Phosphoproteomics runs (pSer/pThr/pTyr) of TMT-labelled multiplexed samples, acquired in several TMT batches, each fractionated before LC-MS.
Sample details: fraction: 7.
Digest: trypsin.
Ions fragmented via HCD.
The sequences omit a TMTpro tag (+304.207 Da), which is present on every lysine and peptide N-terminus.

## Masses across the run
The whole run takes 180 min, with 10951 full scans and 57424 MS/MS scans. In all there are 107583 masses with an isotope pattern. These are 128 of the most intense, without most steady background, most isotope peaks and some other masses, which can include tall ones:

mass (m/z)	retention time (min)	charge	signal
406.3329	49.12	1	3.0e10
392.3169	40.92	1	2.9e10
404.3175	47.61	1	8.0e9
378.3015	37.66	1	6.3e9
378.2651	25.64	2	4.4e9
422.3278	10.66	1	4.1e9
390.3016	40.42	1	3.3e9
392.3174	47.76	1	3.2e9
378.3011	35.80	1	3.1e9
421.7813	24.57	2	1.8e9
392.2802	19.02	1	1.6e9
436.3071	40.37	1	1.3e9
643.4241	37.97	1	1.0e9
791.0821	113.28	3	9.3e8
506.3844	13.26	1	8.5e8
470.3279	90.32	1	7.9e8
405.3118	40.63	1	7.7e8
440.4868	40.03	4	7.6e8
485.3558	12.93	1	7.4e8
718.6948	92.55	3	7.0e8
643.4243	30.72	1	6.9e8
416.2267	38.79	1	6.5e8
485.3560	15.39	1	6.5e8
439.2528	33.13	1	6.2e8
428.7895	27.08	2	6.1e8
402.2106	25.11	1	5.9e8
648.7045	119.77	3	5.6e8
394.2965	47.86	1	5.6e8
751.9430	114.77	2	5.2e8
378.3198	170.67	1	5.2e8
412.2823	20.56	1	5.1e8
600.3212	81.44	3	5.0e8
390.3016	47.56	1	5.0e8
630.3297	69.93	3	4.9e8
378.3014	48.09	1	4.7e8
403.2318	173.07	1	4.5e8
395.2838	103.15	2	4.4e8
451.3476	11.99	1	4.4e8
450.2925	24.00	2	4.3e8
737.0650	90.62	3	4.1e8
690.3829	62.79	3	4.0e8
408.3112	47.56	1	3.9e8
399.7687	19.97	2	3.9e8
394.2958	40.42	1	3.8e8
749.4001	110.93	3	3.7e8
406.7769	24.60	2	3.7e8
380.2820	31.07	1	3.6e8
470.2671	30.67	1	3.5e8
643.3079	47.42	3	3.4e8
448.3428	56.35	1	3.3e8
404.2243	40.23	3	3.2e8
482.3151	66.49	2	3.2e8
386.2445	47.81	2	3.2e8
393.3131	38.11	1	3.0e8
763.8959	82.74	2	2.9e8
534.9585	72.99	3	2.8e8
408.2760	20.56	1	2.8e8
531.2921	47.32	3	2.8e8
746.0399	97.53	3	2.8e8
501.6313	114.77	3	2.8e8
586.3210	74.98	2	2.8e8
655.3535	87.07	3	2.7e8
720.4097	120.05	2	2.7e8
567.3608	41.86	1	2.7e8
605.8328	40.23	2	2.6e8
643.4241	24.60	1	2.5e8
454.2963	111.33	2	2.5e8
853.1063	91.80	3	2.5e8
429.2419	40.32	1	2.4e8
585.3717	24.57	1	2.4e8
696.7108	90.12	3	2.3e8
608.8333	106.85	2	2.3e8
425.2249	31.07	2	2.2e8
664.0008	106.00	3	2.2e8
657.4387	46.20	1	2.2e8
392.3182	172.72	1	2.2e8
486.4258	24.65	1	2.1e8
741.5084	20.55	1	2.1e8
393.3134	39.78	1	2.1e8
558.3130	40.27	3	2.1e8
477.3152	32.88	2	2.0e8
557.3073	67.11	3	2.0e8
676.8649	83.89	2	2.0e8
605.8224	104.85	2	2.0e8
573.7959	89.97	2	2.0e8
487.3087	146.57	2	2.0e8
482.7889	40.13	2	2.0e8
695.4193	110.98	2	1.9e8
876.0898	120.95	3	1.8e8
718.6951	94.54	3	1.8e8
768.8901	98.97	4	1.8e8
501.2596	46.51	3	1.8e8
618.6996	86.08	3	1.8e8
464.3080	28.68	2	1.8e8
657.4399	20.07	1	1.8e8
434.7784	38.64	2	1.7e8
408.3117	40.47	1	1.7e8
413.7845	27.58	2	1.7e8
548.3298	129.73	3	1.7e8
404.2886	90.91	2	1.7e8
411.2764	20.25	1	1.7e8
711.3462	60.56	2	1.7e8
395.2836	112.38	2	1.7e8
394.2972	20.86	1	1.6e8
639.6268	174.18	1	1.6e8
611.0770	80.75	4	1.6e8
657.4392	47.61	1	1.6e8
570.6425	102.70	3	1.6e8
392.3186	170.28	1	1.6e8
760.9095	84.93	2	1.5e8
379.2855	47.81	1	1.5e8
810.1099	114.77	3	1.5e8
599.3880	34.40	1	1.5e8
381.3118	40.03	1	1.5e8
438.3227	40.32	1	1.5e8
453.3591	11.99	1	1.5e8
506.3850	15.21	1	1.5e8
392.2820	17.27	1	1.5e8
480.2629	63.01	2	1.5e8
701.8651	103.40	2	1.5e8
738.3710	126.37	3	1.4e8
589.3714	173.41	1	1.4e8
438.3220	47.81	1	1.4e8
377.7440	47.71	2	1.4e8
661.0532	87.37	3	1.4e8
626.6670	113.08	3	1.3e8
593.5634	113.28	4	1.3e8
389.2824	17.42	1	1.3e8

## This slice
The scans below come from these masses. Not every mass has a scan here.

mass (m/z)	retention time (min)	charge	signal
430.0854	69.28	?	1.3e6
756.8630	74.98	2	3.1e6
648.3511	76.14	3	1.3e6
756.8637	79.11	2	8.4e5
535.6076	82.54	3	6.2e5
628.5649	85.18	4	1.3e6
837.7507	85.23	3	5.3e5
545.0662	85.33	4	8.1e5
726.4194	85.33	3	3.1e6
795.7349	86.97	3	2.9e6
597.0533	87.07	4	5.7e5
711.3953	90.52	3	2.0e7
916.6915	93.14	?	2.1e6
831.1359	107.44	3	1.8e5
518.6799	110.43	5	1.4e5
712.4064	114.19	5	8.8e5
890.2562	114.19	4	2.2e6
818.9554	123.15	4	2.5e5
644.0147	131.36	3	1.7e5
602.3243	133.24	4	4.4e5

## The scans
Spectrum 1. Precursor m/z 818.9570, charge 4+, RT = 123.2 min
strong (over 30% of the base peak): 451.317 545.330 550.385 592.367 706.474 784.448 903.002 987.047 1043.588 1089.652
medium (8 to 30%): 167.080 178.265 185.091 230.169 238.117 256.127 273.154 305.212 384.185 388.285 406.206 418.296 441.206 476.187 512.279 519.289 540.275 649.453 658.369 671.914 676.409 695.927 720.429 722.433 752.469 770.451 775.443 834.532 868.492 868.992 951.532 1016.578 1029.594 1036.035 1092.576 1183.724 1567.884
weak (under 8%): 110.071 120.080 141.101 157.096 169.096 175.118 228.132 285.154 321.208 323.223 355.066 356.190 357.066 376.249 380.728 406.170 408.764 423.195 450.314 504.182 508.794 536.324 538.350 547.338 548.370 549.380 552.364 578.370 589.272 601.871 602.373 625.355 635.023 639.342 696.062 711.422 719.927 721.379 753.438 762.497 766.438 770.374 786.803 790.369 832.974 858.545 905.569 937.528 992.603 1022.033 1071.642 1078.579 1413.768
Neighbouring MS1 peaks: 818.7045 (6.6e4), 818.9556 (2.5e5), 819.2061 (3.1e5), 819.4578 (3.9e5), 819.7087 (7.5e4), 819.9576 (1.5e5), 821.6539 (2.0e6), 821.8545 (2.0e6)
Fragment matches: y1 +K (451.32) | y2 +V (550.39) | y3 +V (649.45) | y4 +G (706.47) | y5 +Q (834.53) | y6 +A (905.57) | y7 +S (992.60) | y8 +P (1089.65) | y8++ (545.33) | y9++ +L (601.87) | b1 +L (418.30) | b2 +E (547.34) | b5 +FGK (1183.72) | b5++ (592.37) | b7++ +PA (676.41) | b8++ +S (719.93) | b9 +E (1567.88) | b9++ (784.45) | b10++ +P (832.97) | b11++ +A (868.49) | b14++ +S[+79.9663]PA (1036.04) | b15++ +L (1092.58) | y8-H2O (1071.64) | y8-H2O++ (536.32) | y12-H3PO4++ (720.43) | y15-H3PO4++ (868.99) | b9-H2O++ (775.44) | b12-H3PO4++ (903.00) | b13-H3PO4++ (951.53) | b14-H3PO4++ (987.05) | b15-H3PO4++ (1043.59) | int PA-CO (141.10) | int GV (157.10) | int PS-H2O (167.08) | int PA (169.10) | int PS (185.09) | int PAS-H2O (238.12) | int PAS (256.13) | int QGV (285.15) | int AQGV (356.19) | int PSAQ (384.19) | int PSAQG (441.21) | int PAS[+79.9663]PA (504.18) | int PSAQGV (540.28) | int EFGK (766.44) | imm F (120.08) | whole tag (305.21) | y9++ isotope (602.37)
Call: LEFGKPASEPAS[+79.9663]PALPSAQGVVK - secure

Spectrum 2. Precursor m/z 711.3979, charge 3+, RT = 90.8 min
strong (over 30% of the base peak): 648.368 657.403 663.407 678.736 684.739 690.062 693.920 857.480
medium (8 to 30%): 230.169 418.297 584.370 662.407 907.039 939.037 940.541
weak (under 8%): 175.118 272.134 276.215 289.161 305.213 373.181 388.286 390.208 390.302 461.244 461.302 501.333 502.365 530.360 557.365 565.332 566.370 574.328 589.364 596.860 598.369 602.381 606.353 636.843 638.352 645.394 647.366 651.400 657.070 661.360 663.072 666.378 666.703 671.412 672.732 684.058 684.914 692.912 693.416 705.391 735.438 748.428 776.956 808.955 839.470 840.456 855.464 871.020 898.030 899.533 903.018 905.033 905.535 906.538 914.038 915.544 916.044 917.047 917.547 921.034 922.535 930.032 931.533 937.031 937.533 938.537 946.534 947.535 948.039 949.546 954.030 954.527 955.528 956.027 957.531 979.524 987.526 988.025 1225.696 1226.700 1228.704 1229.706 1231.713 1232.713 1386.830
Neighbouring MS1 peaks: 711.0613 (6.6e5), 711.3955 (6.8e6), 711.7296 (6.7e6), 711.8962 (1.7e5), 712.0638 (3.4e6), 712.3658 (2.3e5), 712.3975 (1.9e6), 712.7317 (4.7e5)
Fragment matches: y1 +R (175.12) | y2 +N (289.16) | y3 +T (390.21) | y4 +A (461.24) | y5 +I (574.33) | y6 +S (661.36) | y8 +PV (857.48) | y9++ +K (645.39) | y10 +P (1386.83) | y10++ (693.92) | b1 +L (418.30) | b2 +M[+15.9949] (565.33) | b5++ +T[+79.9663]PK (638.35) | y2-NH3 (272.13) | y3-NH3 (373.18) | y8-H2O (839.47) | y8-NH3 (840.46) | y10-H2O++ (684.91) | y11-H3PO4++ (735.44) | y12-H3PO4++ (808.96) | b2-CH4SO (501.33) | b3-H3PO4 (648.37) | b5-H3PO4++ (589.36) | a1 (390.30) | p-H3PO4+++ (678.74) | p-CH4SO+++ (690.06) | p-H2O+++ (705.39) | whole tag (305.21)
Call: LM[+15.9949]T[+79.9663]PKPVSIATNR - secure

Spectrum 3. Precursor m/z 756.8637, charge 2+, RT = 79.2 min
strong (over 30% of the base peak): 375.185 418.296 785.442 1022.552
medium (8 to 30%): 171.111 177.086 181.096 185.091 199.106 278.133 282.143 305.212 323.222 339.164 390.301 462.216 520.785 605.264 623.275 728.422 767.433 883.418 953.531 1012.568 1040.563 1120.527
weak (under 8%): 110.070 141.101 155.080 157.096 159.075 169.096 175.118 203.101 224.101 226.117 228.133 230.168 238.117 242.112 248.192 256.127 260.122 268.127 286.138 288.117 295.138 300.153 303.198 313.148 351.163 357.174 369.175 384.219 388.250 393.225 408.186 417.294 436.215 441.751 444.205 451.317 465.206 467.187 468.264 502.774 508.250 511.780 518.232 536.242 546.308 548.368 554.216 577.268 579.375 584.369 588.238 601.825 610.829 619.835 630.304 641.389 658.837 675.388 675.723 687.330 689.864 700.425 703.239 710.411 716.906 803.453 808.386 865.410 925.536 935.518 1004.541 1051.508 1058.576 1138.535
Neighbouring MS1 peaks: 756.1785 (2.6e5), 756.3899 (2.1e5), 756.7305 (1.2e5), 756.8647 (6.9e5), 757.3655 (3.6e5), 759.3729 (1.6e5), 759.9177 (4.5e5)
Fragment matches: y2 +TG (177.09) | y3 +T (278.13) | y4 +P (375.19) | y5 +S (462.22) | y7 +PA (630.30) | y8 +G (687.33) | b1 +L (418.30) | b6 (883.42) | b8 +PA (1051.51) | b9 +S (1138.54) | y2-H2O (159.08) | y3-H2O (260.12) | y4-H2O (357.17) | y5-H2O (444.21) | b3-H3PO4 (584.37) | b4-H3PO4 (641.39) | b5-H3PO4 (728.42) | b5-H2O (808.39) | b6-H3PO4 (785.44) | b6-H2O (865.41) | b8-H3PO4 (953.53) | b9-H3PO4 (1040.56) | b9-H2O (1120.53) | a1 (390.30) | int PA-CO (141.10) | int GP (155.08) | int SP-CO (157.10) | int PA (169.10) | int PT-CO (171.11) | int PT-H2O (181.10) | int SP (185.09) | int PT (199.11) | int TT (203.10) | int SGP-H2O (224.10) | int GPA (226.12) | int PAS-H2O (238.12) | int SGP (242.11) | int PAS (256.13) | int SPT-H2O (268.13) | int PTT-H2O (282.14) | int SPT (286.14) | int PTT (300.15) | int SGPA (313.15) | whole tag (305.21)
Call: LPS[+79.9663]GSGPASPTTG - secure

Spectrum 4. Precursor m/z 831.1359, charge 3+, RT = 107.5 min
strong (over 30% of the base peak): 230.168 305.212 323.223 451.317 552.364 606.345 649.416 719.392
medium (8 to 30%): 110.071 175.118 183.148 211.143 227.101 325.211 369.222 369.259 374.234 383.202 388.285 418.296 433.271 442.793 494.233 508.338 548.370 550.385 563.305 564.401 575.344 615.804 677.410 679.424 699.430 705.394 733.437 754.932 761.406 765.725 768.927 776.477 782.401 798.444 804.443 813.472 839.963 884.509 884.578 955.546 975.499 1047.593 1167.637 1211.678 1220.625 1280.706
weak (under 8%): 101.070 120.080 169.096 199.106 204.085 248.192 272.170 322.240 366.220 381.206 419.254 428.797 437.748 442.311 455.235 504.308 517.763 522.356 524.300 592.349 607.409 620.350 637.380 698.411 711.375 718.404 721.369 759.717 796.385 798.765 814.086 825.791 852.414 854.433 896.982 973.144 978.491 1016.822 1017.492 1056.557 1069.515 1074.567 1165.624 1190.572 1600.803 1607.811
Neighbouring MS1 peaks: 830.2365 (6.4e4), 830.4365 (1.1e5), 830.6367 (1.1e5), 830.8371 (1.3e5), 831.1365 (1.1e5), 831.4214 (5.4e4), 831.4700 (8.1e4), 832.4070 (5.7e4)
Fragment matches: y1 +K (451.32) | y2 +T (552.36) | y3 +F (699.43) | y4 +N (813.47) | y5 +A (884.51) | y6 +A (955.55) | y9 +PEV (1280.71) | y12 +S[-18.0106]EE (1607.81) | b1++ +K (369.26) | b2 +F (884.58) | b2++ (442.79) | b5 +S[-18.0106]EE (1211.68) | b5++ (606.35) | b7++ +PE (719.39) | b8++ +V (768.93) | b9++ +A (804.44) | b10++ +A (839.96) | b11++ +N (896.98) | imm F (120.08) | whole tag (305.21)
Call: KFS[-18.0106]EEPEVAANFTK - favoured; or KFSE[-18.0106]EPEVAANFTK - outside chance; or KFSEE[-18.0106]PEVAANFTK - outside chance

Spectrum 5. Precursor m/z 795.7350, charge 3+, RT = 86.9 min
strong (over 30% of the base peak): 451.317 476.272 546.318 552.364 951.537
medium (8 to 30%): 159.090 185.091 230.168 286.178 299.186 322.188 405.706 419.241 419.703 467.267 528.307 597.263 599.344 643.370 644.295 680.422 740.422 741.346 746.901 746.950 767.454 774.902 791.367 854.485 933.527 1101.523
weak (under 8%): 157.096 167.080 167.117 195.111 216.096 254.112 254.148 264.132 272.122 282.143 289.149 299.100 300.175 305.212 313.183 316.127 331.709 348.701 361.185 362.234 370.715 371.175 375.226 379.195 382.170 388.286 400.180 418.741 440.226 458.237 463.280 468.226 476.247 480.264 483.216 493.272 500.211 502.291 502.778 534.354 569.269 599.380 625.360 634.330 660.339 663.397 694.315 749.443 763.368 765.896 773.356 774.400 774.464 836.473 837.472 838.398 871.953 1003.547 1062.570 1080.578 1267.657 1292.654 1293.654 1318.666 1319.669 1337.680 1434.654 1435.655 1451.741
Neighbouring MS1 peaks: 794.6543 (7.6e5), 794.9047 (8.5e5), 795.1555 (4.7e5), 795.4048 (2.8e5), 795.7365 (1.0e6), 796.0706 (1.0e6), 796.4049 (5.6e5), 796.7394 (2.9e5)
Fragment matches: y1 +K (451.32) | y2 +T (552.36) | y3 +Q (680.42) | y4 +S (767.45) | y5 +S (854.49) | y6 +P (951.54) | y6++ (476.27) | y7 +E (1080.58) | y11++ (774.40) | b1 +G (362.23) | b2 +T (463.28) | b3 +T[+79.9663] (644.30) | b4 +P (741.35) | b5 +P (838.40) | b10 (1434.65) | y2-H2O (534.35) | y3-NH3 (663.40) | y3-H2O++ (331.71) | y4-H2O (749.44) | y4-H2O++ (375.23) | y5-H2O (836.47) | y5-H2O++ (418.74) | y6-H2O (933.53) | y6-H2O++ (467.27) | y7-H2O (1062.57) | b3-H3PO4 (546.32) | b4-H3PO4 (643.37) | b5-H3PO4 (740.42) | b6-H3PO4 (837.47) | b8-H2O (1101.52) | int PS-CO (157.10) | int PS-H2O (167.08) | int PP-CO (167.12) | int PS (185.09) | int PP (195.11) | int SQ (216.10) | int PSS-H2O (254.11) | int PPS-H2O (264.13) | int PSS (272.12) | int PPS (282.14) | int WE (316.13) | int PPPS (379.20) | int PSSQ (400.18) | int PPPPS (476.25) | int PSWE (500.21) | int PPSWE (597.26) | int PPPSWE (694.32) | imm W (159.09) | whole tag (305.21) | b10 isotope (1435.66)
Call: GTT[+79.9663]PPPPSWEPSSQTK - secure

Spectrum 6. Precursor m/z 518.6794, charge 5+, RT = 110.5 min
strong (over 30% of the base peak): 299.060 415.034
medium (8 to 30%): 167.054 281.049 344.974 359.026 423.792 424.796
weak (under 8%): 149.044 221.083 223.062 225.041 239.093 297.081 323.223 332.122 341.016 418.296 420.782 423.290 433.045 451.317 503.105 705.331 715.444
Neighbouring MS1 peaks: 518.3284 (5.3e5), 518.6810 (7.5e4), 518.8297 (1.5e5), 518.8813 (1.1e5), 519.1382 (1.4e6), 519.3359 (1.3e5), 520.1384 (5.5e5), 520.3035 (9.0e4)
Fragment matches: y1 +K (451.32)
Call: KFSEEPEVAANFT[+79.9663]K - outside chance; or KFS[+79.9663]EEPEVAANFTK - outside chance

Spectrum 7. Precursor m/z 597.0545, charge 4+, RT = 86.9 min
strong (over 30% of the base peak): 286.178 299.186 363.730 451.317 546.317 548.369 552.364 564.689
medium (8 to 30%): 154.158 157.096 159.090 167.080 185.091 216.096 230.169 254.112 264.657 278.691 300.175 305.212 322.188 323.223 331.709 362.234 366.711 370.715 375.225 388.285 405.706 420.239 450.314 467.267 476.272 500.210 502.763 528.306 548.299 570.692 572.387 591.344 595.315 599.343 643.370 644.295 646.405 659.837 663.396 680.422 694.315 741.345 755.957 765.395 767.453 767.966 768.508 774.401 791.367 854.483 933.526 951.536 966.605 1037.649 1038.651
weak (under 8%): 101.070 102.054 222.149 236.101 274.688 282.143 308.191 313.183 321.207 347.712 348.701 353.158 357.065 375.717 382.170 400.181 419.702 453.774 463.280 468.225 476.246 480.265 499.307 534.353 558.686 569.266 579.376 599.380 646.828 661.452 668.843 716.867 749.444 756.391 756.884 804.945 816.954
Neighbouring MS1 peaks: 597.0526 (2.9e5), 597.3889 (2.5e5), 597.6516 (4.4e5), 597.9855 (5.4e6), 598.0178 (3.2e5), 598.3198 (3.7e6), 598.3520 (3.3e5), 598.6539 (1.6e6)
The same neutral mass as scan 5, at another charge and at about the same time. The peaks in common include that scan's y1, y2, y3, y4, y5, y6, y6++ and y11++.
Fragment matches: y1 +K (451.32) | y2 +T (552.36) | y3 +Q (680.42) | y4 +S (767.45) | y5 +S (854.48) | y6 +P (951.54) | y6++ (476.27) | y11++ (774.40) | b1 +G (362.23) | b2 +T (463.28) | b3 +T[+79.9663] (644.30) | b4 +P (741.35) | y2-H2O (534.35) | y3-NH3 (663.40) | y3-H2O++ (331.71) | y4-H2O (749.44) | y4-H2O++ (375.23) | y4-NH3++ (375.72) | y6-H2O (933.53) | y6-H2O++ (467.27) | y10-H2O++ (716.87) | y11-H2O++ (765.40) | b3-H3PO4 (546.32) | b4-H3PO4 (643.37) | int PPS (282.14) | int PSSQ (400.18) | int PPPPS (476.25) | int PSWE (500.21) | int PPPSWE (694.32) | imm Q (101.07) | imm E (102.05) | imm W (159.09) | whole tag (305.21)
Call: GTT[+79.9663]PPPPSWEPSSQTK - probable

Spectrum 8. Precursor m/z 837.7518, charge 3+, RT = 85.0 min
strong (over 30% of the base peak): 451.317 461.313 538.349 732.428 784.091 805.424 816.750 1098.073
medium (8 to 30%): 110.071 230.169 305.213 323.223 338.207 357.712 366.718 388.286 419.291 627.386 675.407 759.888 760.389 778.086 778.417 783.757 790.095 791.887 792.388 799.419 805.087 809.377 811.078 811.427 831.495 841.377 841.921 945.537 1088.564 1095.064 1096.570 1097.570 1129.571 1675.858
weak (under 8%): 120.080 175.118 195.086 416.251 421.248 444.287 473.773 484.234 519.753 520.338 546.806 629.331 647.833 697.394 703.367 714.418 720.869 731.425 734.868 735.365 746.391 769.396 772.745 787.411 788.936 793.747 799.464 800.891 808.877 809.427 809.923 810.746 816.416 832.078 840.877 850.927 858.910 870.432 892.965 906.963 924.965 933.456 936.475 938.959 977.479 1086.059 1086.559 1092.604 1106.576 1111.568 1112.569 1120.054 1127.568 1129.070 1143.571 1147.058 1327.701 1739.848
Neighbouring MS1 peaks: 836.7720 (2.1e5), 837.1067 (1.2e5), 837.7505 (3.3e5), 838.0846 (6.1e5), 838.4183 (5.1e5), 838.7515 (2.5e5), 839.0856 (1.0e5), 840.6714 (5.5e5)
Fragment matches: y1 +K (451.32) | y2 +S (538.35) | y3 +H (675.41) | y3++ (338.21) | y4 +G (732.43) | y4++ (366.72) | y5 +V (831.50) | y5++ (416.25) | y6 +N (945.54) | y7 +F (1092.60) | y7++ (546.81) | b1 +R (461.31) | b5++ (484.23) | b6++ +A (519.75) | b11++ (840.88) | y2-H2O (520.34) | y4-H2O (714.42) | y4-H2O++ (357.71) | b3-H3PO4 (627.39) | b10-H3PO4++ (734.87) | b11-H3PO4++ (791.89) | p-H3PO4+++ (805.09) | p-CH4SO+++ (816.42) | p-NH3+++ (832.08) | imm H (110.07) | imm F (120.08) | whole tag (305.21) | b10-H3PO4++ isotope (735.37) | b11-H3PO4++ isotope (792.39)
Call: RPS[+79.9663]QNAM[+15.9949]SFFNVGHSK - probable

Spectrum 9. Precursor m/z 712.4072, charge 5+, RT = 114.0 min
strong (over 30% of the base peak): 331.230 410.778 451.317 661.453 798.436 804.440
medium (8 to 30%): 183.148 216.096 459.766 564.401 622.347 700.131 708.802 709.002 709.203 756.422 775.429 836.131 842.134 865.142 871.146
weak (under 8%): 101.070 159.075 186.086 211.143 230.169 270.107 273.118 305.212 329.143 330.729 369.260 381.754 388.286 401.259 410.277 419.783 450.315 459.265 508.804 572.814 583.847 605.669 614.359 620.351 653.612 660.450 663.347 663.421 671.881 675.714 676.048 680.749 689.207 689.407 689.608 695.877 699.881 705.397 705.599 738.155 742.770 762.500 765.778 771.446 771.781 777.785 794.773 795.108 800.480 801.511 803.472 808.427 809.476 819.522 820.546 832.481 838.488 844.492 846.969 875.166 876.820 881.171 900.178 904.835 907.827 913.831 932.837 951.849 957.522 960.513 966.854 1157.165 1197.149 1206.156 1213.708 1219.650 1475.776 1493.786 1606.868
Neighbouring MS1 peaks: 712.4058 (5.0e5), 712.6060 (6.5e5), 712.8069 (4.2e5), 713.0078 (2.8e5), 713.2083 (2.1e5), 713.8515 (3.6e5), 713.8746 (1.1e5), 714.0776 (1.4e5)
Fragment matches: y1 +K (451.32) | y2 +I (564.40) | y3 +P (661.45) | y3++ (331.23) | y4 +T (762.50) | y4++ (381.75) | y5 +G (819.52) | b1++ +K (369.26) | b2++ +T[+79.9663] (459.77) | b4++ +PE (572.81) | b5++ +V (622.35) | b6++ +V (671.88) | b10+++ (605.67) | b12+++ +PI (675.71) | b14+++ +IE (756.42) | b15+++ +G (775.43) | b16++ +S (1206.16) | b16+++ (804.44) | b17+++ +I (842.13) | b18+++ +S (871.15) | b19+++ +Q (913.83) | b20+++ +G (932.84) | y5-H2O (801.51) | y5-H2O++ (401.26) | y7-H2O++ (508.80) | b2-H3PO4 (820.55) | b2-H3PO4++ (410.78) | b16-H3PO4++ (1157.17) | b16-H2O++ (1197.15) | b17-H3PO4++ (1213.71) | p-H2O^5 (708.80) | p-NH3^5 (709.00) | int GT (159.08) | int PI-CO (183.15) | int QG (186.09) | int PI (211.14) | int QS (216.10) | int SQG (273.12) | imm Q (101.07) | whole tag (305.21) | b12+++ isotope (676.05) | p-NH3^5 isotope (709.20)
Call: KT[+79.9663]PEVVQSTRPIIEGSISQGTPIK - secure

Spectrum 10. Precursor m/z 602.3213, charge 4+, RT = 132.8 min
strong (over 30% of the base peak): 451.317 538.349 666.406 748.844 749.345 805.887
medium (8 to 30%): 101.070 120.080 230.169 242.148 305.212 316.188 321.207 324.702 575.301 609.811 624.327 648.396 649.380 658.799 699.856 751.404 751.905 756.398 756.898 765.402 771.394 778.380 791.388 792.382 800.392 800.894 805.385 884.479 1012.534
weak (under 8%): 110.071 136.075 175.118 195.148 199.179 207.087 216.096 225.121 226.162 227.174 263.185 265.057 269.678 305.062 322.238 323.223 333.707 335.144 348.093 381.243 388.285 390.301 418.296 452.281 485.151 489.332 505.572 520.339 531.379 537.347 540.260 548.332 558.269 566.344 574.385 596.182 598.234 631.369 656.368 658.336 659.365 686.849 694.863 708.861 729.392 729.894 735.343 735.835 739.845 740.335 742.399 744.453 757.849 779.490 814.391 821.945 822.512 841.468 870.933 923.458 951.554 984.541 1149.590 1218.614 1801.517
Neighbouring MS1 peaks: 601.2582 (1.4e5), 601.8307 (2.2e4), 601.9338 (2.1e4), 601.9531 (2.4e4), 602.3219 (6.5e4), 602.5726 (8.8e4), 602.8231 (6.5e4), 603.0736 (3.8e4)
Fragment matches: y1 +K (451.32) | y1++ (226.16) | y2 +S (538.35) | y2++ (269.68) | y3 +Q (666.41) | y3++ (333.71) | y4 +L (779.49) | b1 +F (452.28) | b3 +GD (624.33) | b4 +F (771.39) | b5 +L (884.48) | b6 +Q (1012.53) | b7 +H (1149.59) | b7++ (575.30) | b8++ +S[+79.9663] (658.80) | b10++ +PT (757.85) | b11++ +I (814.39) | b12++ +L (870.93) | y2-H2O (520.34) | y3-H2O (648.40) | y3-NH3 (649.38) | y3-H2O++ (324.70) | y4-H2O++ (381.24) | b8-H3PO4 (1218.61) | b8-H3PO4++ (609.81) | b9-H3PO4++ (658.34) | b10-H3PO4++ (708.86) | b10-H2O++ (748.84) | b11-H3PO4++ (765.40) | b11-H2O++ (805.39) | b12-H3PO4++ (821.95) | a6 (984.54) | int IL-CO (199.18) | int QS (216.10) | int IL (227.17) | int LQ (242.15) | int S[+79.9663]P (265.06) | int HS[+79.9663] (305.06) | imm Q (101.07) | imm H (110.07) | imm F (120.08) | whole tag (305.21) | b10-H2O++ isotope (749.35) | b11-H2O++ isotope (805.89)
Call: FGDFLQHS[+79.9663]PTILQSK - secure

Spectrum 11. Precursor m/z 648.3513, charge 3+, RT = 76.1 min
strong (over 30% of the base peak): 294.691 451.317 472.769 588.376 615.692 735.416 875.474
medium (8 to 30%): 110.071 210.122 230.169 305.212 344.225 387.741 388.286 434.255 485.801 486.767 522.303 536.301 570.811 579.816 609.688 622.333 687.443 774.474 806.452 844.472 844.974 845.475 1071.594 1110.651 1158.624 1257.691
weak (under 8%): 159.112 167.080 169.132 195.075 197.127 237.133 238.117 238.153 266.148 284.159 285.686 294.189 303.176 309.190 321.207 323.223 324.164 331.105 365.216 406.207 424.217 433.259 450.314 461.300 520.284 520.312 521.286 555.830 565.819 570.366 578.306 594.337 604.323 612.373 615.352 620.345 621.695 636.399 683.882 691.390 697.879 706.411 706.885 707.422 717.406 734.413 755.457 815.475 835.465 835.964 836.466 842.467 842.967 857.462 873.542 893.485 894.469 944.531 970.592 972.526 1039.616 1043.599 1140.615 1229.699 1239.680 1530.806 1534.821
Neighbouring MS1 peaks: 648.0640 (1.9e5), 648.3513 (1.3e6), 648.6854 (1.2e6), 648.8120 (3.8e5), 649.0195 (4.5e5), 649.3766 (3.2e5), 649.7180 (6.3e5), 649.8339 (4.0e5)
Fragment matches: y1 +K (451.32) | y2 +H (588.38) | y2++ (294.69) | y3 +V (687.44) | y3++ (344.23) | y4 +S (774.47) | y4++ (387.74) | y5 +V (873.54) | y6 +P (970.59) | y6++ (485.80) | b1 +E (434.26) | b2 +S (521.29) | b3 +T (622.33) | b4 +I (735.42) | b5 +A (806.45) | y2-H2O (570.37) | y7-H3PO4 (1039.62) | y7-H3PO4++ (520.31) | y8-H3PO4 (1110.65) | y8-H3PO4++ (555.83) | y9-H3PO4++ (612.37) | y11-H3PO4++ (706.41) | b3-H2O (604.32) | b4-H2O (717.41) | b6-H3PO4 (875.47) | b7-H3PO4 (972.53) | b8-H3PO4 (1071.59) | b9-H3PO4 (1158.62) | b10-H3PO4 (1257.69) | b11-H3PO4++ (697.88) | a3 (594.34) | a4 (707.42) | p-H3PO4+++ (615.69) | int PV-CO (169.13) | int PV (197.13) | int VH (237.13) | int PVS-H2O (266.15) | int PVS (284.16) | int SVH (324.16) | int PVSVH (520.28) | imm H (110.07) | whole tag (305.21)
Call: ESTIAS[+79.9663]PVSVHK - secure

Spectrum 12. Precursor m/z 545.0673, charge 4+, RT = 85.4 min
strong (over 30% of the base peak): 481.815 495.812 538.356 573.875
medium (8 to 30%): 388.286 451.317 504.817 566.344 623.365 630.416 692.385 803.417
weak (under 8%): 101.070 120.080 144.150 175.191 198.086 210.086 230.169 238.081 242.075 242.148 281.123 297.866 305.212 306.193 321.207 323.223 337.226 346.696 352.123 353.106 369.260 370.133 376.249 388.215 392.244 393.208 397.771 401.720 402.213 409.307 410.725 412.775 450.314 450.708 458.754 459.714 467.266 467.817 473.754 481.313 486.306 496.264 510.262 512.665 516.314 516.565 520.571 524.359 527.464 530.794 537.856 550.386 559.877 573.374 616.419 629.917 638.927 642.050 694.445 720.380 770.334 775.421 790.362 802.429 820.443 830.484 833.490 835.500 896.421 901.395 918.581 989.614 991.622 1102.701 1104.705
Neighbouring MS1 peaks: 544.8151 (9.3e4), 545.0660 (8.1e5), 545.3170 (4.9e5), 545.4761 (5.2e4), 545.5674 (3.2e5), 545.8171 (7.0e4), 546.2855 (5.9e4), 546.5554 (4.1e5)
Fragment matches: y1 +K (451.32) | y2 +D (566.34) | y3 +G (623.37) | y4 +S[+79.9663] (790.36) | y5++ +Q (459.71) | b1++ +K (369.26) | b2++ +G (397.77) | b4++ +PA (481.82) | b5++ +L (538.36) | b6++ +A (573.88) | b7++ +I (630.42) | b8++ +Q (694.45) | y4-H3PO4 (692.39) | y4-H3PO4++ (346.70) | y5-H3PO4 (820.44) | y5-NH3 (901.40) | y5-H3PO4++ (410.73) | y5-H2O++ (450.71) | y6-H3PO4++ (467.27) | p-H3PO4++++ (520.57) | int IQ (242.15) | imm Q (101.07) | whole tag (305.21)
Call: KGPALAIQS[+79.9663]GDK - secure

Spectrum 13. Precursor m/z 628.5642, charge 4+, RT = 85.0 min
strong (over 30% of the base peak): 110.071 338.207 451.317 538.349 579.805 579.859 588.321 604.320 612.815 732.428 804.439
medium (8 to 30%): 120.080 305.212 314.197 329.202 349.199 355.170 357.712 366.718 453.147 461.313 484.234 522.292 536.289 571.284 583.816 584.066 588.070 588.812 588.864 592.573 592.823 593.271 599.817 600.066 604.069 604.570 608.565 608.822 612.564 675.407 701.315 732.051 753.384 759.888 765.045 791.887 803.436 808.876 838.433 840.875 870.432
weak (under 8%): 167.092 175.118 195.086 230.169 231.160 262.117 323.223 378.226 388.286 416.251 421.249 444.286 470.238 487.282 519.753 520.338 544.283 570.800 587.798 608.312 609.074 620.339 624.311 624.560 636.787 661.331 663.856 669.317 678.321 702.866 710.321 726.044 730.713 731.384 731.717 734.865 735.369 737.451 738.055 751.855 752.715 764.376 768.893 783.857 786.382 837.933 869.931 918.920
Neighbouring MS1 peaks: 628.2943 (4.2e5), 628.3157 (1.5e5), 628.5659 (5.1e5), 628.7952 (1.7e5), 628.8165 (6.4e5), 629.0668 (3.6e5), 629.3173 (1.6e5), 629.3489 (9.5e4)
The same neutral mass as scan 8, in a different charge state and at about the same time. Shared peaks include scan 8's b11++, y1, y2, y3, y3++, y4, y4++ and y5++.
Fragment matches: y1 +K (451.32) | y2 +S (538.35) | y3 +H (675.41) | y3++ (338.21) | y4 +G (732.43) | y4++ (366.72) | y5++ +V (416.25) | y8++ +FFN (620.34) | y9++ +S (663.86) | b1 +R (461.31) | b1++ (231.16) | b5++ (484.23) | b6++ +A (519.75) | b7++ +M[+15.9949] (593.27) | b8++ +S (636.79) | b9++ +F (710.32) | b10++ +F (783.86) | b11++ +N (840.88) | b13++ +VG (918.92) | y2-H2O (520.34) | y3-H2O++ (329.20) | y4-H2O++ (357.71) | y11-NH3++ (764.38) | b3-H3PO4++ (314.20) | b4-H3PO4++ (378.23) | b7-H3PO4++ (544.28) | b8-H3PO4++ (587.80) | b9-H3PO4++ (661.33) | b9-H2O++ (701.32) | b10-H3PO4++ (734.87) | b11-H3PO4++ (791.89) | b13-H3PO4++ (869.93) | p-H3PO4++++ (604.07) | p-CH4SO++++ (612.56) | p-NH3++++ (624.31) | imm H (110.07) | imm F (120.08) | whole tag (305.21) | p-H3PO4++++ isotope (604.32) | p-H3PO4++++ 2nd isotope (604.57) | p-CH4SO++++ isotope (612.82) | p-NH3++++ isotope (624.56) | b10-H3PO4++ isotope (735.37) | b13-H3PO4++ isotope (870.43)
Call: RPS[+79.9663]QNAM[+15.9949]SFFNVGHSK - secure

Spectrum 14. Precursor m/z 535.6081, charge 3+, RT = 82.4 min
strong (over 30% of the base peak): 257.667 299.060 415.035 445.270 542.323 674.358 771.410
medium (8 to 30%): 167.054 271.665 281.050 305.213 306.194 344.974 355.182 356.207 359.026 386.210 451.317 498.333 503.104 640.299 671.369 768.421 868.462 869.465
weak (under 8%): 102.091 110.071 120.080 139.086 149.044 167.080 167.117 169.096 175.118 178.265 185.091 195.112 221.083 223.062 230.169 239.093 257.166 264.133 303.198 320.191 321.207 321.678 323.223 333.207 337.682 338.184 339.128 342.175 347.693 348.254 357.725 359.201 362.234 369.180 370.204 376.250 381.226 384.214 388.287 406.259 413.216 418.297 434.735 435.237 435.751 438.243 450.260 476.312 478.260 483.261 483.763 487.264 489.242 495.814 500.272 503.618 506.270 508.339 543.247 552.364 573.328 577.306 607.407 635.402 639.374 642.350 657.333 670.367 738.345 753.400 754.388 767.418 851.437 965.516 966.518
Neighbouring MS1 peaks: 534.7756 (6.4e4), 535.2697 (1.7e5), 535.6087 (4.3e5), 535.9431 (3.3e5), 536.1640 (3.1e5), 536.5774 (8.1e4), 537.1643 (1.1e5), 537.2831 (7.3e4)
Fragment matches: y1 +R (175.12) | y3 +PS (359.20) | y4 +F (506.27) | y5 +A (577.31) | y6 +P (674.36) | y6++ (337.68) | y7 +P (771.41) | y7++ (386.21) | y8 +P (868.46) | y8++ (434.74) | y9 +P (965.52) | y9++ (483.26) | b1 +A (376.25) | b2 +S[+79.9663] (543.25) | b3 +P (640.30) | y3-NH3 (342.18) | y4-NH3 (489.24) | y6-NH3 (657.33) | y7-H2O (753.40) | y7-NH3 (754.39) | y8-NH3 (851.44) | b2-H3PO4 (445.27) | b3-H3PO4 (542.32) | b4-H3PO4 (639.37) | a1 (348.25) | int PPAF (413.22) | imm F (120.08) | whole tag (305.21) | y8++ isotope (435.24) | y8 isotope (869.47)
Call: AS[+79.9663]PPPPPAFPSR - secure

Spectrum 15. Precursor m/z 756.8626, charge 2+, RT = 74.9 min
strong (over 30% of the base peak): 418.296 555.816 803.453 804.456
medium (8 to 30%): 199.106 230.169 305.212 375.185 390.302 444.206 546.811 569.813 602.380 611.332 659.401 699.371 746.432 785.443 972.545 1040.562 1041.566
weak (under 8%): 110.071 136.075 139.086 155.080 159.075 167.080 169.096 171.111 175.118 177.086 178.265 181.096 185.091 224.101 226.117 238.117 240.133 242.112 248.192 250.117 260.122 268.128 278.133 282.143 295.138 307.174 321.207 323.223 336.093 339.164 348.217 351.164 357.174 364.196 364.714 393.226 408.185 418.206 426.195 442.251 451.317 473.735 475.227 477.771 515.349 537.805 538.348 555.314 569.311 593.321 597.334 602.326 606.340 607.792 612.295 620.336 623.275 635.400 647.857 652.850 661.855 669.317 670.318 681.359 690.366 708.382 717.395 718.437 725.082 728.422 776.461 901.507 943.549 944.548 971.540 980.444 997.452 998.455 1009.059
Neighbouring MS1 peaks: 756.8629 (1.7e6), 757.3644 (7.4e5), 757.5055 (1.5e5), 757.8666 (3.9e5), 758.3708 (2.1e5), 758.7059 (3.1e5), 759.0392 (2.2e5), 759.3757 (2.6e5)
The same precursor as scan 3, but 4 min earlier. A modification may sit on another residue here, which would move the fragments between the two sites. Recurring here: scan 3's b1, y2, y3 and y4.
Fragment matches: y2 +TG (177.09) | y3 +T (278.13) | y4 +P (375.19) | b1 +L (418.30) | b2 +P (515.35) | b3 +S (602.38) | b4 +G (659.40) | b5 +S (746.43) | b6 +G (803.45) | b8 +PA (971.54) | y2-H2O (159.08) | y3-H2O (260.12) | y4-H2O (357.17) | y5-H3PO4 (444.21) | y7-H3PO4 (612.30) | y8-H3PO4 (669.32) | y12-H3PO4 (997.45) | b5-H2O (728.42) | b6-H2O (785.44) | b9-H3PO4 (1040.56) | a1 (390.30) | a5 (718.44) | a8 (943.55) | int PSG-H2O (224.10) | int GPA (226.12) | int PSG (242.11) | int PAS[+79.9663] (336.09) | whole tag (305.21)
Call: LPSGSGPAS[+79.9663]PTTG - secure

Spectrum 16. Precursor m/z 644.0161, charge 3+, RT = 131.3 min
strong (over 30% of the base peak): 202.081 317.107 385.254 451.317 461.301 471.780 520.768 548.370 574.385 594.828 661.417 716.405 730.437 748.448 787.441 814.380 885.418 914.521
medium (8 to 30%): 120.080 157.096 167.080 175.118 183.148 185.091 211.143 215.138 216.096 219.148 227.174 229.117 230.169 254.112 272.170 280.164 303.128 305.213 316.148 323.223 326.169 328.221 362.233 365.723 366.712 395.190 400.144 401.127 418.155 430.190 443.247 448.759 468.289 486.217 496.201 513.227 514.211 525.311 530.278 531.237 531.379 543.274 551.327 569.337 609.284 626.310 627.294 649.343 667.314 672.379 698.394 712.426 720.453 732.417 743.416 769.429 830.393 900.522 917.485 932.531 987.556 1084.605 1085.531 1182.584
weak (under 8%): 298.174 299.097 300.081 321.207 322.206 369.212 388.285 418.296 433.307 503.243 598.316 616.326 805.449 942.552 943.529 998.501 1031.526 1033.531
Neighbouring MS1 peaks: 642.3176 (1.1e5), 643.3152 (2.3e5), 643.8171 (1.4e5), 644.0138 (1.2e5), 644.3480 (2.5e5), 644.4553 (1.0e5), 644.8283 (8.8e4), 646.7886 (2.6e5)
Fragment matches: y1 +R (175.12) | y3 +PI (385.25) | y5 +TT[+79.9663] (667.31) | y6 +F (814.38) | y7 +A (885.42) | y8 +L (998.50) | y9 +S (1085.53) | y9++ (543.27) | y10 +P (1182.58) | b1 +G (362.23) | b2 +V (461.30) | b3 +L (574.39) | b4 +S (661.42) | b5 +S (748.45) | b7 +PS (932.53) | y4-H3PO4 (468.29) | y5-H3PO4 (569.34) | y6-H3PO4 (716.41) | y7-H3PO4 (787.44) | y8-H3PO4 (900.52) | y9-H3PO4 (987.56) | y10-H3PO4 (1084.61) | y11-H2O++ (626.31) | b5-H2O (730.44) | b7-H2O (914.52) | a2 (433.31) | a5 (720.45) | int PSL-H2O (280.16) | int PSL (298.17) | int PSLA (369.21) | imm F (120.08) | whole tag (305.21)
Call: GVLSSPSLAFTT[+79.9663]PIR - secure

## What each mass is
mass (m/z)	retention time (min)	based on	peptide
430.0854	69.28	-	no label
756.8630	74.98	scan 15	LPSGSGPAS[+79.9663]PTTG
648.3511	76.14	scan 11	ESTIAS[+79.9663]PVSVHK
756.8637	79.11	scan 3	LPS[+79.9663]GSGPASPTTG
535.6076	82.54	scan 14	AS[+79.9663]PPPPPAFPSR
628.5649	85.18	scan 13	RPS[+79.9663]QNAM[+15.9949]SFFNVGHSK
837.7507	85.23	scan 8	RPS[+79.9663]QNAM[+15.9949]SFFNVGHSK
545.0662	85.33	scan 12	KGPALAIQS[+79.9663]GDK
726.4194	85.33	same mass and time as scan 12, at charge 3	KGPALAIQS[+79.9663]GDK
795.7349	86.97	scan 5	GTT[+79.9663]PPPPSWEPSSQTK
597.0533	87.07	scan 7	GTT[+79.9663]PPPPSWEPSSQTK
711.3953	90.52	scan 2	LM[+15.9949]T[+79.9663]PKPVSIATNR
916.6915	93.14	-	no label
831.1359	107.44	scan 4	KFS[-18.0106]EEPEVAANFTK (site uncertain)
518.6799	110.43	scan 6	KFSEEPEVAANFT[+79.9663]K (only a guess)
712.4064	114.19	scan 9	KT[+79.9663]PEVVQSTRPIIEGSISQGTPIK
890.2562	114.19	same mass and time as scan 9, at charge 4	KT[+79.9663]PEVVQSTRPIIEGSISQGTPIK
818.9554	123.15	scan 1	LEFGKPASEPAS[+79.9663]PALPSAQGVVK
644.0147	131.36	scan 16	GVLSSPSLAFTT[+79.9663]PIR
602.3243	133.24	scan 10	FGDFLQHS[+79.9663]PTILQSK